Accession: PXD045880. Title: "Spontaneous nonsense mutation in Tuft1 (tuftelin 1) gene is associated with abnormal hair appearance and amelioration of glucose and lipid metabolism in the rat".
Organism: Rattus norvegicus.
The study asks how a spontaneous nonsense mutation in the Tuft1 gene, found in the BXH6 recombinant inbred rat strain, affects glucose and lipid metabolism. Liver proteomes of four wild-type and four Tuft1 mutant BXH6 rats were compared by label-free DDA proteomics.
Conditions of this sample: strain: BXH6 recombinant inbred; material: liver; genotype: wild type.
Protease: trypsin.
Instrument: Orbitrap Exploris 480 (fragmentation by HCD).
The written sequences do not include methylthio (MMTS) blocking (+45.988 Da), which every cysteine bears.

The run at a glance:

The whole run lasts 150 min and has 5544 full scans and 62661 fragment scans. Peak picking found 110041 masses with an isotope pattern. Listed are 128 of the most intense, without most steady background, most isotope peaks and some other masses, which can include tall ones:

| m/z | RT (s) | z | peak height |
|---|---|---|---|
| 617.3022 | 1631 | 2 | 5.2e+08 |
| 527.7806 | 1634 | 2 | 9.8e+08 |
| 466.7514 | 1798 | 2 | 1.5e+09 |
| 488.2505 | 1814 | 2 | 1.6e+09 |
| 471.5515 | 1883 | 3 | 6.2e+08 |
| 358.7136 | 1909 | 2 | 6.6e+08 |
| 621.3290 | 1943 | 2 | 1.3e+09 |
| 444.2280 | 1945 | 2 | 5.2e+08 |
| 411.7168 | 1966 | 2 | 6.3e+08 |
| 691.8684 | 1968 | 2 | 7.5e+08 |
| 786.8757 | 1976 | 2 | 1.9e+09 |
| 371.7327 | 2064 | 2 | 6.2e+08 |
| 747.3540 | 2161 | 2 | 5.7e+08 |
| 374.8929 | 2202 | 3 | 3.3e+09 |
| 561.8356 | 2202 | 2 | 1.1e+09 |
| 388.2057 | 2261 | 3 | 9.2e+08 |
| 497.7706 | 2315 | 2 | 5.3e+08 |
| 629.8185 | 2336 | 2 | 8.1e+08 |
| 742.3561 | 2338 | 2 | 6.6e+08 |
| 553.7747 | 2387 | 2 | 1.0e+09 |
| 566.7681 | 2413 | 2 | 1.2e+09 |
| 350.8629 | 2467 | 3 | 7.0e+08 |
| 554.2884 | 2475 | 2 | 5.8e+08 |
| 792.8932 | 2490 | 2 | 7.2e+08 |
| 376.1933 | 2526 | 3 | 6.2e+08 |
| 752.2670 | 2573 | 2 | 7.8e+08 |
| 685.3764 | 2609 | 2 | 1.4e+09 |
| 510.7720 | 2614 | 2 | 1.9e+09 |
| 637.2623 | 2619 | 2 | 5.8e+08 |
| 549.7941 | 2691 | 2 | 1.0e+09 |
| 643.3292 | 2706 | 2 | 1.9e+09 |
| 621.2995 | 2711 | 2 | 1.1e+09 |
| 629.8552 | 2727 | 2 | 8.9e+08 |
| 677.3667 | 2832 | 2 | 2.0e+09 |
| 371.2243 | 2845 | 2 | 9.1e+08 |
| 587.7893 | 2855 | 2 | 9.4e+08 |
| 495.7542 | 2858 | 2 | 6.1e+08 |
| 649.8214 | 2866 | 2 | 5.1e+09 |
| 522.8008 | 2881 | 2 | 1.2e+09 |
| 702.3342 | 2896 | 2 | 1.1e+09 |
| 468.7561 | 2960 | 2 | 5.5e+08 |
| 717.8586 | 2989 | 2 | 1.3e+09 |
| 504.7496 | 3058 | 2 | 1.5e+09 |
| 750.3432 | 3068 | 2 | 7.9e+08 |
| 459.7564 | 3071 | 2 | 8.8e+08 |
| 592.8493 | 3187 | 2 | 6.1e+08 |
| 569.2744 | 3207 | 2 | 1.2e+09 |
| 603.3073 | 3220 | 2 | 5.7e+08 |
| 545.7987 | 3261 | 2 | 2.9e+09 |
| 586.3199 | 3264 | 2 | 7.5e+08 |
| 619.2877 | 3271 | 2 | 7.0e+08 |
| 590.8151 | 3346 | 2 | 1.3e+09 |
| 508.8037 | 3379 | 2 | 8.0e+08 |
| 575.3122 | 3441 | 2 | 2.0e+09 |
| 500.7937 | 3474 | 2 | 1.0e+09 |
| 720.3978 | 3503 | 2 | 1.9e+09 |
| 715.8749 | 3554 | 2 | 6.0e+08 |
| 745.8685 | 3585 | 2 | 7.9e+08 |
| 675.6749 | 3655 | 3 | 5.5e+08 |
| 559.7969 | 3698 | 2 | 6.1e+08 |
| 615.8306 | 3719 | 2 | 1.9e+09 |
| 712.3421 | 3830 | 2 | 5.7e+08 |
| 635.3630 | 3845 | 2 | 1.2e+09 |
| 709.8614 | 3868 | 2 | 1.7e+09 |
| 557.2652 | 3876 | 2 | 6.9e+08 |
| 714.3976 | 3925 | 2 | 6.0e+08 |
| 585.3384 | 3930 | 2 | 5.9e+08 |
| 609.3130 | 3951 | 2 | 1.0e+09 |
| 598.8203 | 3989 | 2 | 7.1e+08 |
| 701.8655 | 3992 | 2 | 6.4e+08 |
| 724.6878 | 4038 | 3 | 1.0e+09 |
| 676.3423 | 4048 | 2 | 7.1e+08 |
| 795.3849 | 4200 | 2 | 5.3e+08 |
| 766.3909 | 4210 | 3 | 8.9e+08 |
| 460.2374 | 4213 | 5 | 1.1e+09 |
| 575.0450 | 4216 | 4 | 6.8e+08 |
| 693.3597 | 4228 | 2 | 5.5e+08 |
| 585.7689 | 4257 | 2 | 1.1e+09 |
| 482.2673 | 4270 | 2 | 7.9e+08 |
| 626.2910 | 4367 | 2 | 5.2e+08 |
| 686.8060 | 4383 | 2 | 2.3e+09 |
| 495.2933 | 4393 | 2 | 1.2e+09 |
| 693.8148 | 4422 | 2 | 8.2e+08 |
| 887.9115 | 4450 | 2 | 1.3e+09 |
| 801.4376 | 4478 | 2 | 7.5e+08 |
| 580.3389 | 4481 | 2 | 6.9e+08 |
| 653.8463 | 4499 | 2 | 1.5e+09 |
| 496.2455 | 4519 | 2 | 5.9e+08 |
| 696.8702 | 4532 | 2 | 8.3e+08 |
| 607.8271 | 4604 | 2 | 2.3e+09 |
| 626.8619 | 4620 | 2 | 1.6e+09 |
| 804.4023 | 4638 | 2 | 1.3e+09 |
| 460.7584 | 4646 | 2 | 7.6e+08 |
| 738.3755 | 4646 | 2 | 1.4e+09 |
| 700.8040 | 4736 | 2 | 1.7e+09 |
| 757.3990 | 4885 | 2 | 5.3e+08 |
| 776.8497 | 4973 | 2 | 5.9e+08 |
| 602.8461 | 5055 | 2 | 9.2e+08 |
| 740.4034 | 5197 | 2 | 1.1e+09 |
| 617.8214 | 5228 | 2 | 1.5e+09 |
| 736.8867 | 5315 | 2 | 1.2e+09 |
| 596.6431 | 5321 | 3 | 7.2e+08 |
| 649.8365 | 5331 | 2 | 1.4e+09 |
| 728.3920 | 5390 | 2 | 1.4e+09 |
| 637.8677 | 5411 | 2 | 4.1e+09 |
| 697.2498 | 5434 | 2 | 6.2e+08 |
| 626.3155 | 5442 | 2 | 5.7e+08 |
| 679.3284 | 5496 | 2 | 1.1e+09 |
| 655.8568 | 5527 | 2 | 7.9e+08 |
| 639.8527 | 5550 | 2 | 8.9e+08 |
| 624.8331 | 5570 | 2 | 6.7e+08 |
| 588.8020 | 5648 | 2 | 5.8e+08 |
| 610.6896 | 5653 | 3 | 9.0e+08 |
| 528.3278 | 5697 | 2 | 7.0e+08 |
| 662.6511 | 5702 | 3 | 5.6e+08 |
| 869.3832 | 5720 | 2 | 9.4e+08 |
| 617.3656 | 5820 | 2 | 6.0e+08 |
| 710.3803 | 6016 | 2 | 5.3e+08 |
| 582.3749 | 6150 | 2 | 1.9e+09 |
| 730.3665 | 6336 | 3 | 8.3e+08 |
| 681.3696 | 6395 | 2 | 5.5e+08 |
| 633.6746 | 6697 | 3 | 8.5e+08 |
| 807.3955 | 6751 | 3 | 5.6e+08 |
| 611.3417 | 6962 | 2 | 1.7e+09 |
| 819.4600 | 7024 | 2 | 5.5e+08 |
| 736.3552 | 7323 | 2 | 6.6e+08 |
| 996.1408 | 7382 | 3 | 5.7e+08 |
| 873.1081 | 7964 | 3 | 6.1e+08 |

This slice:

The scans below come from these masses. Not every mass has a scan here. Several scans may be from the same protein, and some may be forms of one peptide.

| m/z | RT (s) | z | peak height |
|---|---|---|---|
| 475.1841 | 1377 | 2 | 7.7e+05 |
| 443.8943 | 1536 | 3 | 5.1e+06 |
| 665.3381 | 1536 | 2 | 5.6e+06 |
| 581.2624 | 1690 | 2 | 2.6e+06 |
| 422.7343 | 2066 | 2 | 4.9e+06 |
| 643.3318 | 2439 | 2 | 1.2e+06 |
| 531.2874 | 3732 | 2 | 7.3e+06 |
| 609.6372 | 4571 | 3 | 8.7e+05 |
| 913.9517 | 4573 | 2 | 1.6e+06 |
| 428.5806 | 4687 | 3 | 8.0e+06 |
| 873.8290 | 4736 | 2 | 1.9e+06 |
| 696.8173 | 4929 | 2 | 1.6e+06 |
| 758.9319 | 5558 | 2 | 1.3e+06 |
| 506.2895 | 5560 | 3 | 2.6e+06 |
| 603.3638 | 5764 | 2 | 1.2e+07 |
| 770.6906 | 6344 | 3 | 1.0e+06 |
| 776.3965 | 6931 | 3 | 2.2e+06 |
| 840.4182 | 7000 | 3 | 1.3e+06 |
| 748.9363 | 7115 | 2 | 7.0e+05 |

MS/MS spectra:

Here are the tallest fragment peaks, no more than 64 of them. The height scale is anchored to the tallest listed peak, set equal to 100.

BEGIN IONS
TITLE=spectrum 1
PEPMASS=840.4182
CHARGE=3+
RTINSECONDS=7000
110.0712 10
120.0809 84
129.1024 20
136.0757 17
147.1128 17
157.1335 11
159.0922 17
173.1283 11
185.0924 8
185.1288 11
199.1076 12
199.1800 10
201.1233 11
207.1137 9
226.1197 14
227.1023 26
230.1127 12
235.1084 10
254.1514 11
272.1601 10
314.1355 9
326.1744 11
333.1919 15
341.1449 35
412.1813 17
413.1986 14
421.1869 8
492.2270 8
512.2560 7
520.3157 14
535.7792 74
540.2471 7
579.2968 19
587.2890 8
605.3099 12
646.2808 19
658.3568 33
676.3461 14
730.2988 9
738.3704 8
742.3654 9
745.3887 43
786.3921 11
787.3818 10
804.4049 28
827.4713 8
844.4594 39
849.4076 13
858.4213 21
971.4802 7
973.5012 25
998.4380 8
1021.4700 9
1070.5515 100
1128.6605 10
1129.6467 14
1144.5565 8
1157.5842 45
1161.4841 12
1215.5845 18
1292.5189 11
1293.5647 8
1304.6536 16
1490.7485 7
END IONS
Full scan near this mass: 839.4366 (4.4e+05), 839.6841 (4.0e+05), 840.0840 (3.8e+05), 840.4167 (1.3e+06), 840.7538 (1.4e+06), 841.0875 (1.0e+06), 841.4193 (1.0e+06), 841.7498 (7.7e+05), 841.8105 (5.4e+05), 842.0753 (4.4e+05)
Putative peptide: LASFWAQPQDAFSPEVSPEVWK
Estimated probability: 99%
Not ruled out: none
Protein: Acylglycerol kinase, mitochondrial (Agk, D3Z9L0)
Annotation:
- imm F, 120.0809
- y1-H2O+, 129.1024
- y1+, 147.1128
- a2+, 157.1335
- imm W, 159.0922
- internal SP, 185.0924
- b2+, 185.1288
- internal PE-CO, 199.1076
- internal SF-CO, 207.1137
- internal QP, 226.1197
- internal PE, 227.1023
- internal SF, 235.1084
- b3-H2O+, 254.1514
- b3+, 272.1601
- internal SPE, 314.1355
- y2+, 333.1919
- internal PQD, 341.1449
- internal PQDA, 412.1813
- internal SFW, 421.1869
- internal ASFW, 492.2270
- y9++, 535.7792
- y10++, 579.2968
- b5+, 605.3099
- internal PQDAFS, 646.2808
- y5+, 658.3568
- b6+, 676.3461
- y6+, 745.3887
- b7-H2O+, 786.3921
- b7-NH3+, 787.3818
- b7+, 804.4049
- y7+, 844.4594
- y15-H2O++, 849.4076
- y15++, 858.4213
- y8+, 973.5012
- y9+, 1070.5515
- y10+, 1157.5842
- b11+, 1215.5845
- y11+, 1304.6536

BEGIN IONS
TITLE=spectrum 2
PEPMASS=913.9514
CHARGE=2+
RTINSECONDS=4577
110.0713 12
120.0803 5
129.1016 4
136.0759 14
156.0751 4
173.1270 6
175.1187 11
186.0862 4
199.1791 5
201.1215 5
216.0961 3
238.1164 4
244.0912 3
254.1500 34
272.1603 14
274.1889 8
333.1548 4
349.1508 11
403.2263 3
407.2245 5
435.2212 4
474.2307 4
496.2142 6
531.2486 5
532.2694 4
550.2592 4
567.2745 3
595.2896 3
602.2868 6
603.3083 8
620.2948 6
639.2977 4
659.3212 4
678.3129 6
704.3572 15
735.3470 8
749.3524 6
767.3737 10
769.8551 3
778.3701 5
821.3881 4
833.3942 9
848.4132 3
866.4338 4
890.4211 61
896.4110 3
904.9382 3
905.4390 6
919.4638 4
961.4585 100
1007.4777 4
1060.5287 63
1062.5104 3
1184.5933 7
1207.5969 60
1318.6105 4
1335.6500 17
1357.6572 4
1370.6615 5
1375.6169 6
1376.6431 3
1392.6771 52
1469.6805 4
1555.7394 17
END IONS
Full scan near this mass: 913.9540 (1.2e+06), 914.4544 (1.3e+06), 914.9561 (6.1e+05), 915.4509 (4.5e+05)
Putative peptide: ASIYGQFVAGETAEEVR
Estimated probability: 99%
Not ruled out: none
Protein: Hydroxyproline dehydrogenase (Prodh2, Q2V057)
Annotation:
- imm F, 120.0803
- imm Y, 136.0759
- internal SI-CO, 173.1270
- y1+, 175.1187
- internal GQ, 186.0862
- internal SI, 201.1215
- b3-H2O+, 254.1500
- b3+, 272.1603
- y2+, 274.1889
- internal GQF, 333.1548
- internal YGQ, 349.1508
- y3+, 403.2263
- b4+, 435.2212
- b5-H2O+, 474.2307
- y4+, 532.2694
- y11-H2O++, 595.2896
- b6-H2O+, 602.2868
- y5+, 603.3083
- b6+, 620.2948
- y12-H2O++, 659.3212
- y6+, 704.3572
- b7-H2O+, 749.3524
- b7+, 767.3737
- y14-NH3++, 769.8551
- y14++, 778.3701
- y7+, 833.3942
- b8+, 866.4338
- y8+, 890.4211
- precursor-H2O++, 904.9382
- precursor-NH3++, 905.4390
- b9-H2O+, 919.4638
- y9+, 961.4585
- y10+, 1060.5287
- y11+, 1207.5969
- y12-NH3+, 1318.6105
- y12+, 1335.6500
- y13+, 1392.6771
- y14+, 1555.7394

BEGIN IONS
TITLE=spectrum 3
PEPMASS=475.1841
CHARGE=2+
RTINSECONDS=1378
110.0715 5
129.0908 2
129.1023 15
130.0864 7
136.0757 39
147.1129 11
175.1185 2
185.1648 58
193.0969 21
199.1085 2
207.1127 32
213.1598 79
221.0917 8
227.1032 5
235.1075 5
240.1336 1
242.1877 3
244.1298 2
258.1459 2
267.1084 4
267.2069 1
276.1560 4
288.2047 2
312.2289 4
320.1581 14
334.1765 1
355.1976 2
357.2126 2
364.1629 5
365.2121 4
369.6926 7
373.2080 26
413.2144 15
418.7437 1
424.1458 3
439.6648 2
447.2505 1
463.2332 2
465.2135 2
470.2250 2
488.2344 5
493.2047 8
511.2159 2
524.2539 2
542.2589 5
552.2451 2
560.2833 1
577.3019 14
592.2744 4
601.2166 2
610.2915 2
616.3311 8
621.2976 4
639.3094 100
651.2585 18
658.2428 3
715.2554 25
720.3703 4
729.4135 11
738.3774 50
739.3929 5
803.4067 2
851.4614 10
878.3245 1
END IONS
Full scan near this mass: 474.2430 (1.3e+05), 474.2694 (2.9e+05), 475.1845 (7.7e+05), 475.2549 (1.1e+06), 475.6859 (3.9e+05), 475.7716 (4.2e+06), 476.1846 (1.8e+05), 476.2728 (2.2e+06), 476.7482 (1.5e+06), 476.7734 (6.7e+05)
Putative peptide: AYGGSM[+15.9949]CAK
Estimated probability: 99%
Not ruled out: none
Protein: Large ribosomal subunit protein eL34 (Rpl34, A6HVR9)
Annotation:
- y1-H2O+, 129.1023
- y1-NH3+, 130.0864
- imm Y, 136.0757
- y1+, 147.1129
- a2+, 207.1127
- b2+, 235.1075
- y8++, 439.6648
- y5+, 601.2166
- y7-CH4SO+, 651.2585
- y6+, 658.2428
- y7+, 715.2554
- y8+, 878.3245
Probably mixed in: VLVPEHEK/2 at m/z 475.77, with b2+ 213.1598, y2+ 276.1560, b3+ 312.2289, y3+ 413.2144, y4+ 542.2589, y5+ 639.3094, y6+ 738.3774, y7+ 851.4614

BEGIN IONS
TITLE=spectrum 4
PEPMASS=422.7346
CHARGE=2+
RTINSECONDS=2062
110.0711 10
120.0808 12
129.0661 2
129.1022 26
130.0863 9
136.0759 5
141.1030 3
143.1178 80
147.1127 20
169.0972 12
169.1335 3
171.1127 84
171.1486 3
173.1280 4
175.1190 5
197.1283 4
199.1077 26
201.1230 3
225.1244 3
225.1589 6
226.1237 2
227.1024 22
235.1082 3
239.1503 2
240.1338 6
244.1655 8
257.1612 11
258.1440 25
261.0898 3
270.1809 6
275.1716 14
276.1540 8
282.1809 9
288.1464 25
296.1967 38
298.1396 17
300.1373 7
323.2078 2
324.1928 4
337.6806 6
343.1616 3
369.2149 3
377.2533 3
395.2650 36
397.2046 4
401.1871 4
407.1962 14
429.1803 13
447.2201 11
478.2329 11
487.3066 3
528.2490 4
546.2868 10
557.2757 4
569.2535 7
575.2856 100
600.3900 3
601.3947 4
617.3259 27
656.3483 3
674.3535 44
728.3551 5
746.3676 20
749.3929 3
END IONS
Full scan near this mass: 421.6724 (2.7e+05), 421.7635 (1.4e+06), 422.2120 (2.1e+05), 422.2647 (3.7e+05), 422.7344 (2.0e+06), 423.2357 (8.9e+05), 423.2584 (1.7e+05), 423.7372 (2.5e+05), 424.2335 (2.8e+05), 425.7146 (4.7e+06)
Putative peptide: AVVPAMEK
Estimated probability: 99%
Not ruled out: none
Protein: Dehydrogenase/reductase SDR family member 4 (Dhrs4, Q8VID1)
Annotation:
- y1-H2O+, 129.1022
- y1-NH3+, 130.0863
- internal PA-CO, 141.1030
- a2+, 143.1178
- y1+, 147.1127
- internal PA, 169.0972
- internal VP-CO, 169.1335
- b2+, 171.1127
- internal VP, 197.1283
- y2-H2O+, 258.1440
- internal ME, 261.0898
- b3+, 270.1809
- y2+, 276.1540
- y5++, 288.1464
- internal VVP, 296.1967
- internal PAM, 300.1373
- y6++, 337.6806
- y3+, 407.1962
- internal PAME, 429.1803
- y4+, 478.2329
- y5-H2O+, 557.2757
- y5+, 575.2856
- y6-H2O+, 656.3483
- y6+, 674.3535

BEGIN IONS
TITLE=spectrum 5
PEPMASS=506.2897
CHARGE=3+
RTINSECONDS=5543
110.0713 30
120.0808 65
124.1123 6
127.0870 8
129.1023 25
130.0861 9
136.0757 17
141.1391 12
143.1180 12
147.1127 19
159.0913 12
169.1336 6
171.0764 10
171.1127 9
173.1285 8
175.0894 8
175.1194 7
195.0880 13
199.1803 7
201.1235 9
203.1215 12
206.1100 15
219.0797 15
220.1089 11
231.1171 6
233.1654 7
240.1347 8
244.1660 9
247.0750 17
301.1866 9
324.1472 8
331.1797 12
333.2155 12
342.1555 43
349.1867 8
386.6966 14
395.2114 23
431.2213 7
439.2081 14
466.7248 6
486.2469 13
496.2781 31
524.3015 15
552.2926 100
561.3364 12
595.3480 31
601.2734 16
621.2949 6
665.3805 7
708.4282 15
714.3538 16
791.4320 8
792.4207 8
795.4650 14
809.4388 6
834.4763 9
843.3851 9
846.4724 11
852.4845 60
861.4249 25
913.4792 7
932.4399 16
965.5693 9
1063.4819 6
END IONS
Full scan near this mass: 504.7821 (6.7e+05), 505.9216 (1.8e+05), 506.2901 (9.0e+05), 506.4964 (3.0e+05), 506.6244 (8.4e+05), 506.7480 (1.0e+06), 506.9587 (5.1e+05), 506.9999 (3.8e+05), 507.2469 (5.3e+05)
Putative peptide: HGFPLIGSLVYSVK
Estimated probability: 99%
Not ruled out: none
Protein: NXPE family member 4 (Nxpe4, Q5XI89)
Annotation:
- imm H, 110.0713
- imm F, 120.0808
- y1-H2O+, 129.1023
- y1-NH3+, 130.0861
- imm Y, 136.0757
- internal IG-CO, 143.1180
- y1+, 147.1127
- internal IG, 171.1127
- internal SL-CO, 173.1285
- b2+, 195.0880
- internal SL, 201.1235
- b4++, 220.1089
- b3-H2O+, 324.1472
- y3+, 333.2155
- b3+, 342.1555
- b4+, 439.2081
- y4+, 496.2781
- a5+, 524.3015
- b5+, 552.2926
- y5+, 595.3480
- b6+, 665.3805
- y6+, 708.4282
- b8-H2O+, 791.4320
- y7+, 795.4650
- b8+, 809.4388
- y8-H2O+, 834.4763
- y8+, 852.4845
- y9+, 965.5693

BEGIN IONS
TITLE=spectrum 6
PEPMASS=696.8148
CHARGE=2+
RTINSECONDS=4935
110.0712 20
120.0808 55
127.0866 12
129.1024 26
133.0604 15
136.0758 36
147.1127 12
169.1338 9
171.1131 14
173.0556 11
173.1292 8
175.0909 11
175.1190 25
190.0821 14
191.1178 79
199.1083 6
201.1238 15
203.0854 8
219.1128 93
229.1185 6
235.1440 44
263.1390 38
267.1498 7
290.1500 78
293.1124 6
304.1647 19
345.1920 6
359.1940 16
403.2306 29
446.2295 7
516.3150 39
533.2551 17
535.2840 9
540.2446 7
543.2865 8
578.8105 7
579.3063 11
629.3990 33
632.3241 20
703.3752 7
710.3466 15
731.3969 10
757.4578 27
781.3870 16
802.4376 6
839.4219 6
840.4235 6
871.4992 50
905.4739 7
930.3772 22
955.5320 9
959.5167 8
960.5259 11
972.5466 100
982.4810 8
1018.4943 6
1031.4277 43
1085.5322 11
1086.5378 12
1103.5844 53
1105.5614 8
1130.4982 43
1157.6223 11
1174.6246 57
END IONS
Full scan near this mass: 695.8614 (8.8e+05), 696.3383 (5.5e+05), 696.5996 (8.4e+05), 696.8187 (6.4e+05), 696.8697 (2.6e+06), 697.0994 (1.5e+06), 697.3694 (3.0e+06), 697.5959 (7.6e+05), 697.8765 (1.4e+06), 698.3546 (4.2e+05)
Putative peptide: YVVTCAGLYSDR
Estimated probability: 90%
Not ruled out: none
Protein: L-2-hydroxyglutarate dehydrogenase, mitochondrial (L2hgdh, D3ZVS2)
Annotation:
- imm Y, 136.0758
- y1+, 175.1190
- a2+, 235.1440
- b2+, 263.1390
- y4+, 540.2446
- y6+, 710.3466
- y7+, 781.3870
- y8+, 930.3772
- y9+, 1031.4277
- y10+, 1130.4982
Probably mixed in: AFAMTNQILVER/2 at m/z 696.87, with b2+ 219.1128, b3+ 290.1500, y3+ 403.2306, y4+ 516.3150, y5+ 629.3990, y6+ 757.4578, y7+ 871.4992, y8+ 972.5466, y9+ 1103.5844, y10+ 1174.6246

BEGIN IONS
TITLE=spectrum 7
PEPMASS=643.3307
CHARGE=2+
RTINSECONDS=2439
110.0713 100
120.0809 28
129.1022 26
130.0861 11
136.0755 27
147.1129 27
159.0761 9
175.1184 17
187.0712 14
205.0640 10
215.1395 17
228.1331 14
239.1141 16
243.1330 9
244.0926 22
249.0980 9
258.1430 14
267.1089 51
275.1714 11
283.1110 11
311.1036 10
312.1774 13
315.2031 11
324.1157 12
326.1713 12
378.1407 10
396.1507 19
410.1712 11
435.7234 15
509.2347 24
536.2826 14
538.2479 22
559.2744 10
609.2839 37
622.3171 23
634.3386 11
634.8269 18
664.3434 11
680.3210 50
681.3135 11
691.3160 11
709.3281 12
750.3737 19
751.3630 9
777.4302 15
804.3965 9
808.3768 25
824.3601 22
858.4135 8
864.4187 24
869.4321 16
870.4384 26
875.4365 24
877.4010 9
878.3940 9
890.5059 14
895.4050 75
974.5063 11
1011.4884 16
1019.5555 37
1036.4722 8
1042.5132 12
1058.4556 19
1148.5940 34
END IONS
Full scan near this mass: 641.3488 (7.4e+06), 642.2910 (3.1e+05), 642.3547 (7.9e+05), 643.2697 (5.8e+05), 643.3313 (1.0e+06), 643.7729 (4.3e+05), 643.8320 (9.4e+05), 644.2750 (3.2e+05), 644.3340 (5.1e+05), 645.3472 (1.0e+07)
Putative peptide: HEEILQNFQK
Estimated probability: 99%
Not ruled out: none
Protein: CAP-Gly domain-containing linker protein 1 (Clip1, Q9JK25)
Annotation:
- imm H, 110.0713
- imm F, 120.0809
- y1-H2O+, 129.1022
- y1-NH3+, 130.0861
- y1+, 147.1129
- internal EI-CO, 215.1395
- a2+, 239.1141
- internal EI, 243.1330
- b2-H2O+, 249.0980
- y2-NH3+, 258.1430
- b2+, 267.1089
- y2+, 275.1714
- b3-H2O+, 378.1407
- b3+, 396.1507
- b4+, 509.2347
- y4+, 536.2826
- b5+, 622.3171
- y5+, 664.3434
- b6+, 750.3737
- y6+, 777.4302
- b7+, 864.4187
- y7+, 890.5059
- b8+, 1011.4884
- y8+, 1019.5555
- y9+, 1148.5940
Probably mixed in: GEGM[+15.9949]SQAATICR/2 at m/z 643.27, with y1+ 175.1184, b2+ 187.0712, b3+ 244.0926, y2+ 324.1157, y4+ 538.2479, y5+ 609.2839, y6+ 680.3210, y7+ 808.3768

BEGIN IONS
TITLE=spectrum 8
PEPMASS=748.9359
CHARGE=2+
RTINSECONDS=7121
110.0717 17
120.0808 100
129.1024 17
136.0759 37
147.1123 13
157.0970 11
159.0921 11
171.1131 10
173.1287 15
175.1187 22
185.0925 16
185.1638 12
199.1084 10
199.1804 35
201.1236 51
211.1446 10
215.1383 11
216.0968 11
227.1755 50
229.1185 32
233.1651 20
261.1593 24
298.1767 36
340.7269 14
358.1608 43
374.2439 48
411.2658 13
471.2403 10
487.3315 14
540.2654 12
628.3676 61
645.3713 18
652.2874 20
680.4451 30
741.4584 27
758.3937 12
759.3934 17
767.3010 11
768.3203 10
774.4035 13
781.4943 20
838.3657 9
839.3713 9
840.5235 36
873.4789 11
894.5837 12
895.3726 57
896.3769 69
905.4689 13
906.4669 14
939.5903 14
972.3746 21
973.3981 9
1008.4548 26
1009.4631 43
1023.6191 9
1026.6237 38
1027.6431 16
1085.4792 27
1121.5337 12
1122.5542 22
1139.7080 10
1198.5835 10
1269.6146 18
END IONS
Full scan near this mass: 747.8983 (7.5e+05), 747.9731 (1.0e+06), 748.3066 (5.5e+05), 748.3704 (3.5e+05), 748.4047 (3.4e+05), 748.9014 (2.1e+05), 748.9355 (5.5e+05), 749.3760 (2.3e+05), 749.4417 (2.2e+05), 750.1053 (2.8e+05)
Putative peptide: DIELSVVLPGDVLK
Estimated probability: 99%
Not ruled out: none
Protein: Cordon-bleu WH2 repeat protein-like 1 (Cobll1, A0ABK0LX00)
Annotation:
- y1-H2O+, 129.1024
- y1+, 147.1123
- a2+, 201.1236
- b2+, 229.1185
- b3+, 358.1608
- b4+, 471.2403
- b5-H2O+, 540.2654
- y6+, 628.3676
- y7+, 741.4584
- y8+, 840.5235
- y9+, 939.5903
- y10+, 1026.6237
- y11+, 1139.7080

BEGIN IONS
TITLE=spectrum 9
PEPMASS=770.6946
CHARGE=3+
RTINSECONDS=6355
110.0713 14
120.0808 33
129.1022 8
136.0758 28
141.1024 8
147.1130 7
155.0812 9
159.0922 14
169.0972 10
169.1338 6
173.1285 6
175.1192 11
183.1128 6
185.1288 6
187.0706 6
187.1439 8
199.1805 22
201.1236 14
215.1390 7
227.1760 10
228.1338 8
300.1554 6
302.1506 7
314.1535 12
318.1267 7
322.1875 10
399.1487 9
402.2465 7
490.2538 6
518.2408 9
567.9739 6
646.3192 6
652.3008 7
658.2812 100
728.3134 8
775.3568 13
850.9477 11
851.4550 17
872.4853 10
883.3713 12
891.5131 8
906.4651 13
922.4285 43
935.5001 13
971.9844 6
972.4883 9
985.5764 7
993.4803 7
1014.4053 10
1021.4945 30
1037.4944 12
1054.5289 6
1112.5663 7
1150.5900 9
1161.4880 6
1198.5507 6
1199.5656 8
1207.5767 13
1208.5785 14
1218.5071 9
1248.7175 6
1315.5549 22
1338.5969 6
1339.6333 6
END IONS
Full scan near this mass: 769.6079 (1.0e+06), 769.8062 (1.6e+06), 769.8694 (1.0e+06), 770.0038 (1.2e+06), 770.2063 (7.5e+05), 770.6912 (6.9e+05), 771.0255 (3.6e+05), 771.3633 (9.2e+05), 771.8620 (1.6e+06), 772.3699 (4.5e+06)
Putative peptide: CAFMGSLAHGHVADFLVADFR
Estimated probability: 60%
Not ruled out: none
Protein: Ketohexokinase (Khk, Q02974), if the peptide is right
Annotation:
- imm H, 110.0713
- imm F, 120.0808
- y1+, 175.1192
- y2+, 322.1875
- y17++, 906.4651
- y18++, 971.9844
- y18++ 13C, 972.4883

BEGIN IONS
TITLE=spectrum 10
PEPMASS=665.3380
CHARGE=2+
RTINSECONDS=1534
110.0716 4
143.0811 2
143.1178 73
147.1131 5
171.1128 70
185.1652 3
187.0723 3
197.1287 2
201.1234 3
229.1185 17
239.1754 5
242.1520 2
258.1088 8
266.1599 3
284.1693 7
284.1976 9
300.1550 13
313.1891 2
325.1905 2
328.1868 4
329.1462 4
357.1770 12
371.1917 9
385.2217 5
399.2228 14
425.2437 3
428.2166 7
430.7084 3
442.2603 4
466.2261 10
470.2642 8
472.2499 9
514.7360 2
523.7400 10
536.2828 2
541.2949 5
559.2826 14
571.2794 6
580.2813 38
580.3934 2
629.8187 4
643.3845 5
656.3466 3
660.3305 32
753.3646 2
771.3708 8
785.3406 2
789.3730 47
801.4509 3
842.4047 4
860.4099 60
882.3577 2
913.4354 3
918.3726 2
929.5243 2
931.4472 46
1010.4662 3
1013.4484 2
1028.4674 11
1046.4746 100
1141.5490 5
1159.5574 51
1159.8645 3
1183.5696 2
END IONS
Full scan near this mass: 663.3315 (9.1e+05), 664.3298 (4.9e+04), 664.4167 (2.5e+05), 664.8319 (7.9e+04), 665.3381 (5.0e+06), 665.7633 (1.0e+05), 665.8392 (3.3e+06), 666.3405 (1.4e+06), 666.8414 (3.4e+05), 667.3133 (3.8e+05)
Putative peptide: AVIDAAETSSTHK
Estimated probability: 99%
Not ruled out: none
Protein: E3 ubiquitin/ISG15 ligase TRIM25 (Trim25, Q6P7B3)
Annotation:
- imm H, 110.0716
- internal AA, 143.0811
- a2+, 143.1178
- y1+, 147.1131
- b2+, 171.1128
- internal DA, 187.0723
- internal ID-CO, 201.1234
- internal ID, 229.1185
- internal DAA, 258.1088
- y2-H2O+, 266.1599
- y2+, 284.1693
- b3+, 284.1976
- internal IDA, 300.1550
- internal VID, 328.1868
- internal IDAA, 371.1917
- y3+, 385.2217
- b4+, 399.2228
- y8++, 430.7084
- y9++, 466.2261
- b5+, 470.2642
- y4+, 472.2499
- y10-H2O++, 514.7360
- y10++, 523.7400
- b6+, 541.2949
- y5+, 559.2826
- y11-H2O++, 571.2794
- y11++, 580.2813
- y12++, 629.8187
- y6+, 660.3305
- y7-H2O+, 771.3708
- y7+, 789.3730
- y8-H2O+, 842.4047
- y8+, 860.4099
- y9-H2O+, 913.4354
- y9+, 931.4472
- y10-H2O+, 1028.4674
- y10+, 1046.4746
- y11-H2O+, 1141.5490
- y11+, 1159.5574
- b12+, 1183.5696

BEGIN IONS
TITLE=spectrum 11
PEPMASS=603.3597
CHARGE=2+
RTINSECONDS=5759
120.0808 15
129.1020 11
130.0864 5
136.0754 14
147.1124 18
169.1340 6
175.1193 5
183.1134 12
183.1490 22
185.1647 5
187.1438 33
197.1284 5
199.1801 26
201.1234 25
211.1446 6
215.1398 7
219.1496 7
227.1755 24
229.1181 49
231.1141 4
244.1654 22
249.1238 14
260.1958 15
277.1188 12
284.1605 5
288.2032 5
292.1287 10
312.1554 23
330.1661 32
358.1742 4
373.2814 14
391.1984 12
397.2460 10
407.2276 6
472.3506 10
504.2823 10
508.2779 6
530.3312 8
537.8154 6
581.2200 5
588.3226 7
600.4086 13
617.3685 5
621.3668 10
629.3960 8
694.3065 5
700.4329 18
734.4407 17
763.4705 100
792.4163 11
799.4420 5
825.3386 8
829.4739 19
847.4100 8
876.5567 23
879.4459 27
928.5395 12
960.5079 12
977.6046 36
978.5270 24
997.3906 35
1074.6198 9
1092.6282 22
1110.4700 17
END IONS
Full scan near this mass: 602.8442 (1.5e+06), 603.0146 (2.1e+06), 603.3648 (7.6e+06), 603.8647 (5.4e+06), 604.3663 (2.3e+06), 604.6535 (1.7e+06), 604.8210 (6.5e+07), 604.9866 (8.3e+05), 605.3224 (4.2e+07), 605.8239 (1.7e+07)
Putative peptide: LDTIYQVLLK
Estimated probability: 99%
Not ruled out: none
Protein: E3 ubiquitin/ISG15 ligase TRIM25 (Trim25, Q6P7B3)
Annotation:
- y1-H2O+, 129.1020
- y1-NH3+, 130.0864
- imm Y, 136.0754
- y1+, 147.1124
- internal TI-CO, 187.1438
- internal TI-H2O, 197.1284
- internal LL-CO, 199.1801
- a2+, 201.1234
- internal TI, 215.1398
- internal LL, 227.1755
- b2+, 229.1181
- y2+, 260.1958
- internal YQ, 292.1287
- b3-H2O+, 312.1554
- b3+, 330.1661
- y3+, 373.2814
- internal YQV, 391.1984
- y4+, 472.3506
- internal IYQV, 504.2823
- y9-H2O++, 537.8154
- y5+, 600.4086
- y6+, 763.4705
- y7+, 876.5567
- y8+, 977.6046
- y9-H2O+, 1074.6198
- y9+, 1092.6282
Probably mixed in: EFVEAVLELR/2 at m/z 602.83, with y1+ 175.1193, b2+ 277.1188, y2+ 288.2032, y4+ 530.3312, y5+ 629.3960, y6+ 700.4329, y7+ 829.4739

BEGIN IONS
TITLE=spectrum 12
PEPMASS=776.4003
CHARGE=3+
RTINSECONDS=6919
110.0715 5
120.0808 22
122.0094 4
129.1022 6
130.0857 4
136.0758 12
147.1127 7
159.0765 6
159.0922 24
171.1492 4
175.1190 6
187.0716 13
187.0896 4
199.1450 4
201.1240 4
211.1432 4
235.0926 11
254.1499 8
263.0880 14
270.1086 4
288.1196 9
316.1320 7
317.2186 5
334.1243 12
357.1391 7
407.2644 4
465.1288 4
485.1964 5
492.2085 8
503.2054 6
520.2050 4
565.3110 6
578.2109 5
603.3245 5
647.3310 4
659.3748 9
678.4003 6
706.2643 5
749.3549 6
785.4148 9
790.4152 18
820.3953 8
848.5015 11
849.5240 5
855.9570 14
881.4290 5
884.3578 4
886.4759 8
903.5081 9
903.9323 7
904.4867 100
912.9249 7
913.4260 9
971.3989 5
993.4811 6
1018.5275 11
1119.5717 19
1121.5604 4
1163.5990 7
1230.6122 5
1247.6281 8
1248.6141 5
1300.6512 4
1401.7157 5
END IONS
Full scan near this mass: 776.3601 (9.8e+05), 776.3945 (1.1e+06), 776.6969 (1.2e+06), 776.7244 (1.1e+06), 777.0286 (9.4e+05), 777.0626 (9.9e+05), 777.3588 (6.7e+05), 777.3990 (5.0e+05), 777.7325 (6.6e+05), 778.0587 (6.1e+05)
Putative peptide: LCAWPPLVTHGLAFQAWSQR
Estimated probability: 90%
Not ruled out: none
Protein: Hydroxyproline dehydrogenase (Prodh2, Q2V057)
Annotation:
- imm H, 110.0715
- imm F, 120.0808
- imm W, 159.0922
- y1+, 175.1190
- internal VT, 201.1240
- internal PL, 211.1432
- a2+, 235.0926
- b2+, 263.0880
- b3+, 334.1243
- internal PPLV, 407.2644
- a4+, 492.2085
- b4+, 520.2050
- y5+, 647.3310
- y15++, 855.9570
- y16++, 904.4867
- y8+, 993.4811
- y10+, 1163.5990
- y11+, 1300.6512
- y12+, 1401.7157

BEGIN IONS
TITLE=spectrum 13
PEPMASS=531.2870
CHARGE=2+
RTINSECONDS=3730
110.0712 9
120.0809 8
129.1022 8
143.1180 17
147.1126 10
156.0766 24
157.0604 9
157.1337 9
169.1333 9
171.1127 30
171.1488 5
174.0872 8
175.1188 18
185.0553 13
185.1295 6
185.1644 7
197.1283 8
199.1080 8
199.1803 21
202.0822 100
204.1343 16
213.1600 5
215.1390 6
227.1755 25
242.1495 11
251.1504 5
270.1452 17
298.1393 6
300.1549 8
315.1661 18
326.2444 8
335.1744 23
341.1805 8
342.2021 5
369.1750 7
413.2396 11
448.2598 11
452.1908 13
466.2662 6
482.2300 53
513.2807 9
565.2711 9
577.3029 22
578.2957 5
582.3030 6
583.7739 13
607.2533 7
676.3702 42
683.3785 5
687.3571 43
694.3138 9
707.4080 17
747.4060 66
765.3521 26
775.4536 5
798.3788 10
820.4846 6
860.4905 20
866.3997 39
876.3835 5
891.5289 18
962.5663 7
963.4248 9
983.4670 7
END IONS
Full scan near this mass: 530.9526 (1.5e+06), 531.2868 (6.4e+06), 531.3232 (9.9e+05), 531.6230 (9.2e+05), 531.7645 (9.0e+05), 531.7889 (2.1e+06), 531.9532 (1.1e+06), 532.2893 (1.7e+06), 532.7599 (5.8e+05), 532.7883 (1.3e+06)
Putative peptide: SNIAVEIMGK
Estimated probability: 99%
Not ruled out: none
Protein: NXPE family member 4 (Nxpe4, Q5XI89)
Annotation:
- y1-H2O+, 129.1022
- y1+, 147.1126
- a2+, 174.0872
- b2-NH3+, 185.0553
- b2+, 202.0822
- y2+, 204.1343
- b3-NH3+, 298.1393
- internal AVE, 300.1549
- b3+, 315.1661
- y3+, 335.1744
- internal VEI, 342.2021
- b4-NH3+, 369.1750
- internal IAVE, 413.2396
- y4+, 448.2598
- y5+, 577.3029
- y6+, 676.3702
- y7+, 747.4060
- y8+, 860.4905

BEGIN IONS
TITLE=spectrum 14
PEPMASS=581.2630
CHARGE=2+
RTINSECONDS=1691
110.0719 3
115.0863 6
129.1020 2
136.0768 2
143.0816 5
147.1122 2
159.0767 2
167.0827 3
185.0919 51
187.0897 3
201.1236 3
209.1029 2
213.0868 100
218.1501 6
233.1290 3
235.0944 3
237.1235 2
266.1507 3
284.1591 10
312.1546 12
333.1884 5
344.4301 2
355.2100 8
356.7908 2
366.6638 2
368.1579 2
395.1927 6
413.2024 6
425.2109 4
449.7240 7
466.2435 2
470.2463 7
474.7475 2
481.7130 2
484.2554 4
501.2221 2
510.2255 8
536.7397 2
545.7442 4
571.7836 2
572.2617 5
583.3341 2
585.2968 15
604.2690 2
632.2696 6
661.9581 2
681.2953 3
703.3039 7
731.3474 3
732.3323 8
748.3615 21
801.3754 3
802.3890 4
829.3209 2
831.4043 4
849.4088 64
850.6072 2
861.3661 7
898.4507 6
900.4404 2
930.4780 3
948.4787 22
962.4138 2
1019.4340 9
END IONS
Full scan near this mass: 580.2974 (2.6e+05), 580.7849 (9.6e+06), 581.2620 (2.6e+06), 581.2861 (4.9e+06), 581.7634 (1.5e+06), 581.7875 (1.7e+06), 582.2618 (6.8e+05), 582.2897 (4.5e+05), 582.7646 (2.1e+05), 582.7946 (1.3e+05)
Putative peptide: AAGTECLHASR
Estimated probability: 99%
Not ruled out: none
Protein: Acylglycerol kinase, mitochondrial (Agk, D3Z9L0)
Annotation:
- imm H, 110.0719
- a2+, 115.0863
- b2+, 143.0816
- y3+, 333.1884
- y6++, 366.6638
- y4+, 470.2463
- y8++, 481.7130
- y9-H2O++, 501.2221
- y9++, 510.2255
- y10-H2O++, 536.7397
- y10++, 545.7442
- precursor-H2O++, 572.2617
- y5+, 583.3341
- y6+, 732.3323
- b8+, 829.3209
- y7+, 861.3661
- y8+, 962.4138
- y9+, 1019.4340

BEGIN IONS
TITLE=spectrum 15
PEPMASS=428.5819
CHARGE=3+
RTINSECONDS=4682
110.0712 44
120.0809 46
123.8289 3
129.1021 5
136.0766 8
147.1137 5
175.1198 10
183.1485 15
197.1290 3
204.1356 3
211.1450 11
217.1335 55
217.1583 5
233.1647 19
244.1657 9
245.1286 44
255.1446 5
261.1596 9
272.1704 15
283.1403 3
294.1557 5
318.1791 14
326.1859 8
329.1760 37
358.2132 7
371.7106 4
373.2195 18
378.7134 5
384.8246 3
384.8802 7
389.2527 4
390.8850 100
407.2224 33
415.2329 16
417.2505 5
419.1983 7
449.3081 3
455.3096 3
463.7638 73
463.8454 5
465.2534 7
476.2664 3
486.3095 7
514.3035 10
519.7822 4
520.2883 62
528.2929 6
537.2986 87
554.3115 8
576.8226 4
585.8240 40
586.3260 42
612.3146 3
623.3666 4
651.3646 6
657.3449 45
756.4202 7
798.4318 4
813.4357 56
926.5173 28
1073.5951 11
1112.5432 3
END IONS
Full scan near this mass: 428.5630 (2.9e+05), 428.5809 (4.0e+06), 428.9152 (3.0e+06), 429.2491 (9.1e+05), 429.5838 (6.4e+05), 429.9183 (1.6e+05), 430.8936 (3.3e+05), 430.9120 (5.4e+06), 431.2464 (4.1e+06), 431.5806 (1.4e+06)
Putative peptide: LPFLGVHFTPR
Estimated probability: 99%
Not ruled out: none
Protein: L-2-hydroxyglutarate dehydrogenase, mitochondrial (L2hgdh, D3ZVS2)
Annotation:
- imm H, 110.0712
- imm F, 120.0809
- y1+, 175.1198
- a2+, 183.1485
- b2+, 211.1450
- internal PF-CO, 217.1335
- internal FL-CO, 233.1647
- internal PF, 245.1286
- y2-NH3+, 255.1446
- internal FL, 261.1596
- y2+, 272.1704
- internal GVH, 294.1557
- internal FLG, 318.1791
- y5++, 329.1760
- b3+, 358.2132
- y3+, 373.2195
- y6++, 378.7134
- y10+++, 390.8850
- y7++, 407.2224
- internal PFLG, 415.2329
- internal FLGV, 417.2505
- y8++, 463.7638
- internal PFLGV, 514.3035
- y4+, 520.2883
- y9-H2O++, 528.2929
- y9++, 537.2986
- y10-H2O++, 576.8226
- y10++, 585.8240
- y10++ 13C, 586.3260
- internal PFLGVH, 651.3646
- y5+, 657.3449
- y6+, 756.4202
- y7+, 813.4357
- y8+, 926.5173
- y9+, 1073.5951

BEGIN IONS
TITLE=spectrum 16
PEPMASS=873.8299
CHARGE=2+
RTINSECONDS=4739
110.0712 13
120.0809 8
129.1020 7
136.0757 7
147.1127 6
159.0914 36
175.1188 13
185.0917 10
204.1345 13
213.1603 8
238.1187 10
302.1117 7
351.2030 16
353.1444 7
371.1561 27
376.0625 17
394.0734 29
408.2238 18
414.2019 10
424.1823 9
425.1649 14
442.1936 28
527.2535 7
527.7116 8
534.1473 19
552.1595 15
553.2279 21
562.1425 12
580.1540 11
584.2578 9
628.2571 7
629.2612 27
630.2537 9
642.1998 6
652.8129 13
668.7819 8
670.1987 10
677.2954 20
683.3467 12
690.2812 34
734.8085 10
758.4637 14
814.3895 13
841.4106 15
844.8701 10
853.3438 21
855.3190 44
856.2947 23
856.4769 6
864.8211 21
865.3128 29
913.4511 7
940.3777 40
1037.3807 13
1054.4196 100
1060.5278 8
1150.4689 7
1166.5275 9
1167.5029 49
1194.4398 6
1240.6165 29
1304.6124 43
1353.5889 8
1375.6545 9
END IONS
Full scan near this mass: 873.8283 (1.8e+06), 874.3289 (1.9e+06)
Putative peptide: ECDWLNSYHQTCR
Estimated probability: 99%
Not ruled out: none
Protein: Xaa-Pro aminopeptidase 1 (Xpnpep1, O54975)
Annotation:
- imm H, 110.0712
- imm Y, 136.0757
- imm W, 159.0914
- y1+, 175.1188
- internal DW, 302.1117
- b3-H2O+, 376.0625
- b3+, 394.0734
- y3+, 425.1649
- y8++, 527.7116
- a4+, 552.1595
- y4+, 553.2279
- b4-H2O+, 562.1425
- b4+, 580.1540
- y9++, 584.2578
- y10-NH3++, 668.7819
- y10++, 677.2954
- y5+, 690.2812
- y11++, 734.8085
- y6+, 853.3438
- precursor-H2O++, 864.8211
- precursor-NH3++, 865.3128
- y7+, 940.3777
- y8+, 1054.4196
- y9-NH3+, 1150.4689
- y9+, 1167.5029
- b9+, 1194.4398
- y10+, 1353.5889

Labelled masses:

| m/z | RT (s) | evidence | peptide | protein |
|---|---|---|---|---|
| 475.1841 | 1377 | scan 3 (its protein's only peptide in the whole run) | AYGGSM[+15.9949]CAK | Rpl34 (rests on one peptide) |
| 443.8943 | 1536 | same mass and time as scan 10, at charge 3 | AVIDAAETSSTHK | Trim25 |
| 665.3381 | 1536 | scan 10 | AVIDAAETSSTHK | Trim25 |
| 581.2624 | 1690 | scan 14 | AAGTECLHASR | Agk |
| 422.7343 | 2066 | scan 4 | AVVPAMEK | Dhrs4 |
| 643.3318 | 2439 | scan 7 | HEEILQNFQK | Clip1 |
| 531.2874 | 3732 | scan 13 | SNIAVEIMGK | Nxpe4 |
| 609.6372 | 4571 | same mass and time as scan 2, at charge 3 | ASIYGQFVAGETAEEVR | Prodh2 |
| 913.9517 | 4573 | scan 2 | ASIYGQFVAGETAEEVR | Prodh2 |
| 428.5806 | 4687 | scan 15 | LPFLGVHFTPR | L2hgdh |
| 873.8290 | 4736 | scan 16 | ECDWLNSYHQTCR | Xpnpep1 |
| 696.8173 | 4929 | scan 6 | YVVTCAGLYSDR | L2hgdh |
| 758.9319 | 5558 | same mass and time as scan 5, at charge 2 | HGFPLIGSLVYSVK | Nxpe4 |
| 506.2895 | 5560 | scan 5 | HGFPLIGSLVYSVK | Nxpe4 |
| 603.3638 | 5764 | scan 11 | LDTIYQVLLK | Trim25 |
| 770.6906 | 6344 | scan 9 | CAFMGSLAHGHVADFLVADFR (uncertain) | Khk, if the peptide is right |
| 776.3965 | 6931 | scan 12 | LCAWPPLVTHGLAFQAWSQR | Prodh2 |
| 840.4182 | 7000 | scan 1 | LASFWAQPQDAFSPEVSPEVWK | Agk |
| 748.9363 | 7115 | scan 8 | DIELSVVLPGDVLK | Cobll1 |

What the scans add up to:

- Scans 1 and 14: 2 peptides of Acylglycerol kinase, mitochondrial (Agk, D3Z9L0). These scans cover residues 351-372 and 428-438 of its 490 residues.
- Scans 2 and 12: 2 peptides of Hydroxyproline dehydrogenase (Prodh2, Q2V057). These scans cover residues 46-65 and 78-94 of its 456 residues.
- Scans 5 and 13: 2 peptides of NXPE family member 4 (Nxpe4, Q5XI89). These scans cover residues 277-286 and 396-409 of its 542 residues.
- Scans 6 and 15: 2 peptides of L-2-hydroxyglutarate dehydrogenase, mitochondrial (L2hgdh, D3ZVS2). These scans cover residues 254-265 and 308-318 of its 471 residues.
- Scans 10 and 11: 2 peptides of E3 ubiquitin/ISG15 ligase TRIM25 (Trim25, Q6P7B3). These scans cover residues 249-261 and 273-282 of its 643 residues.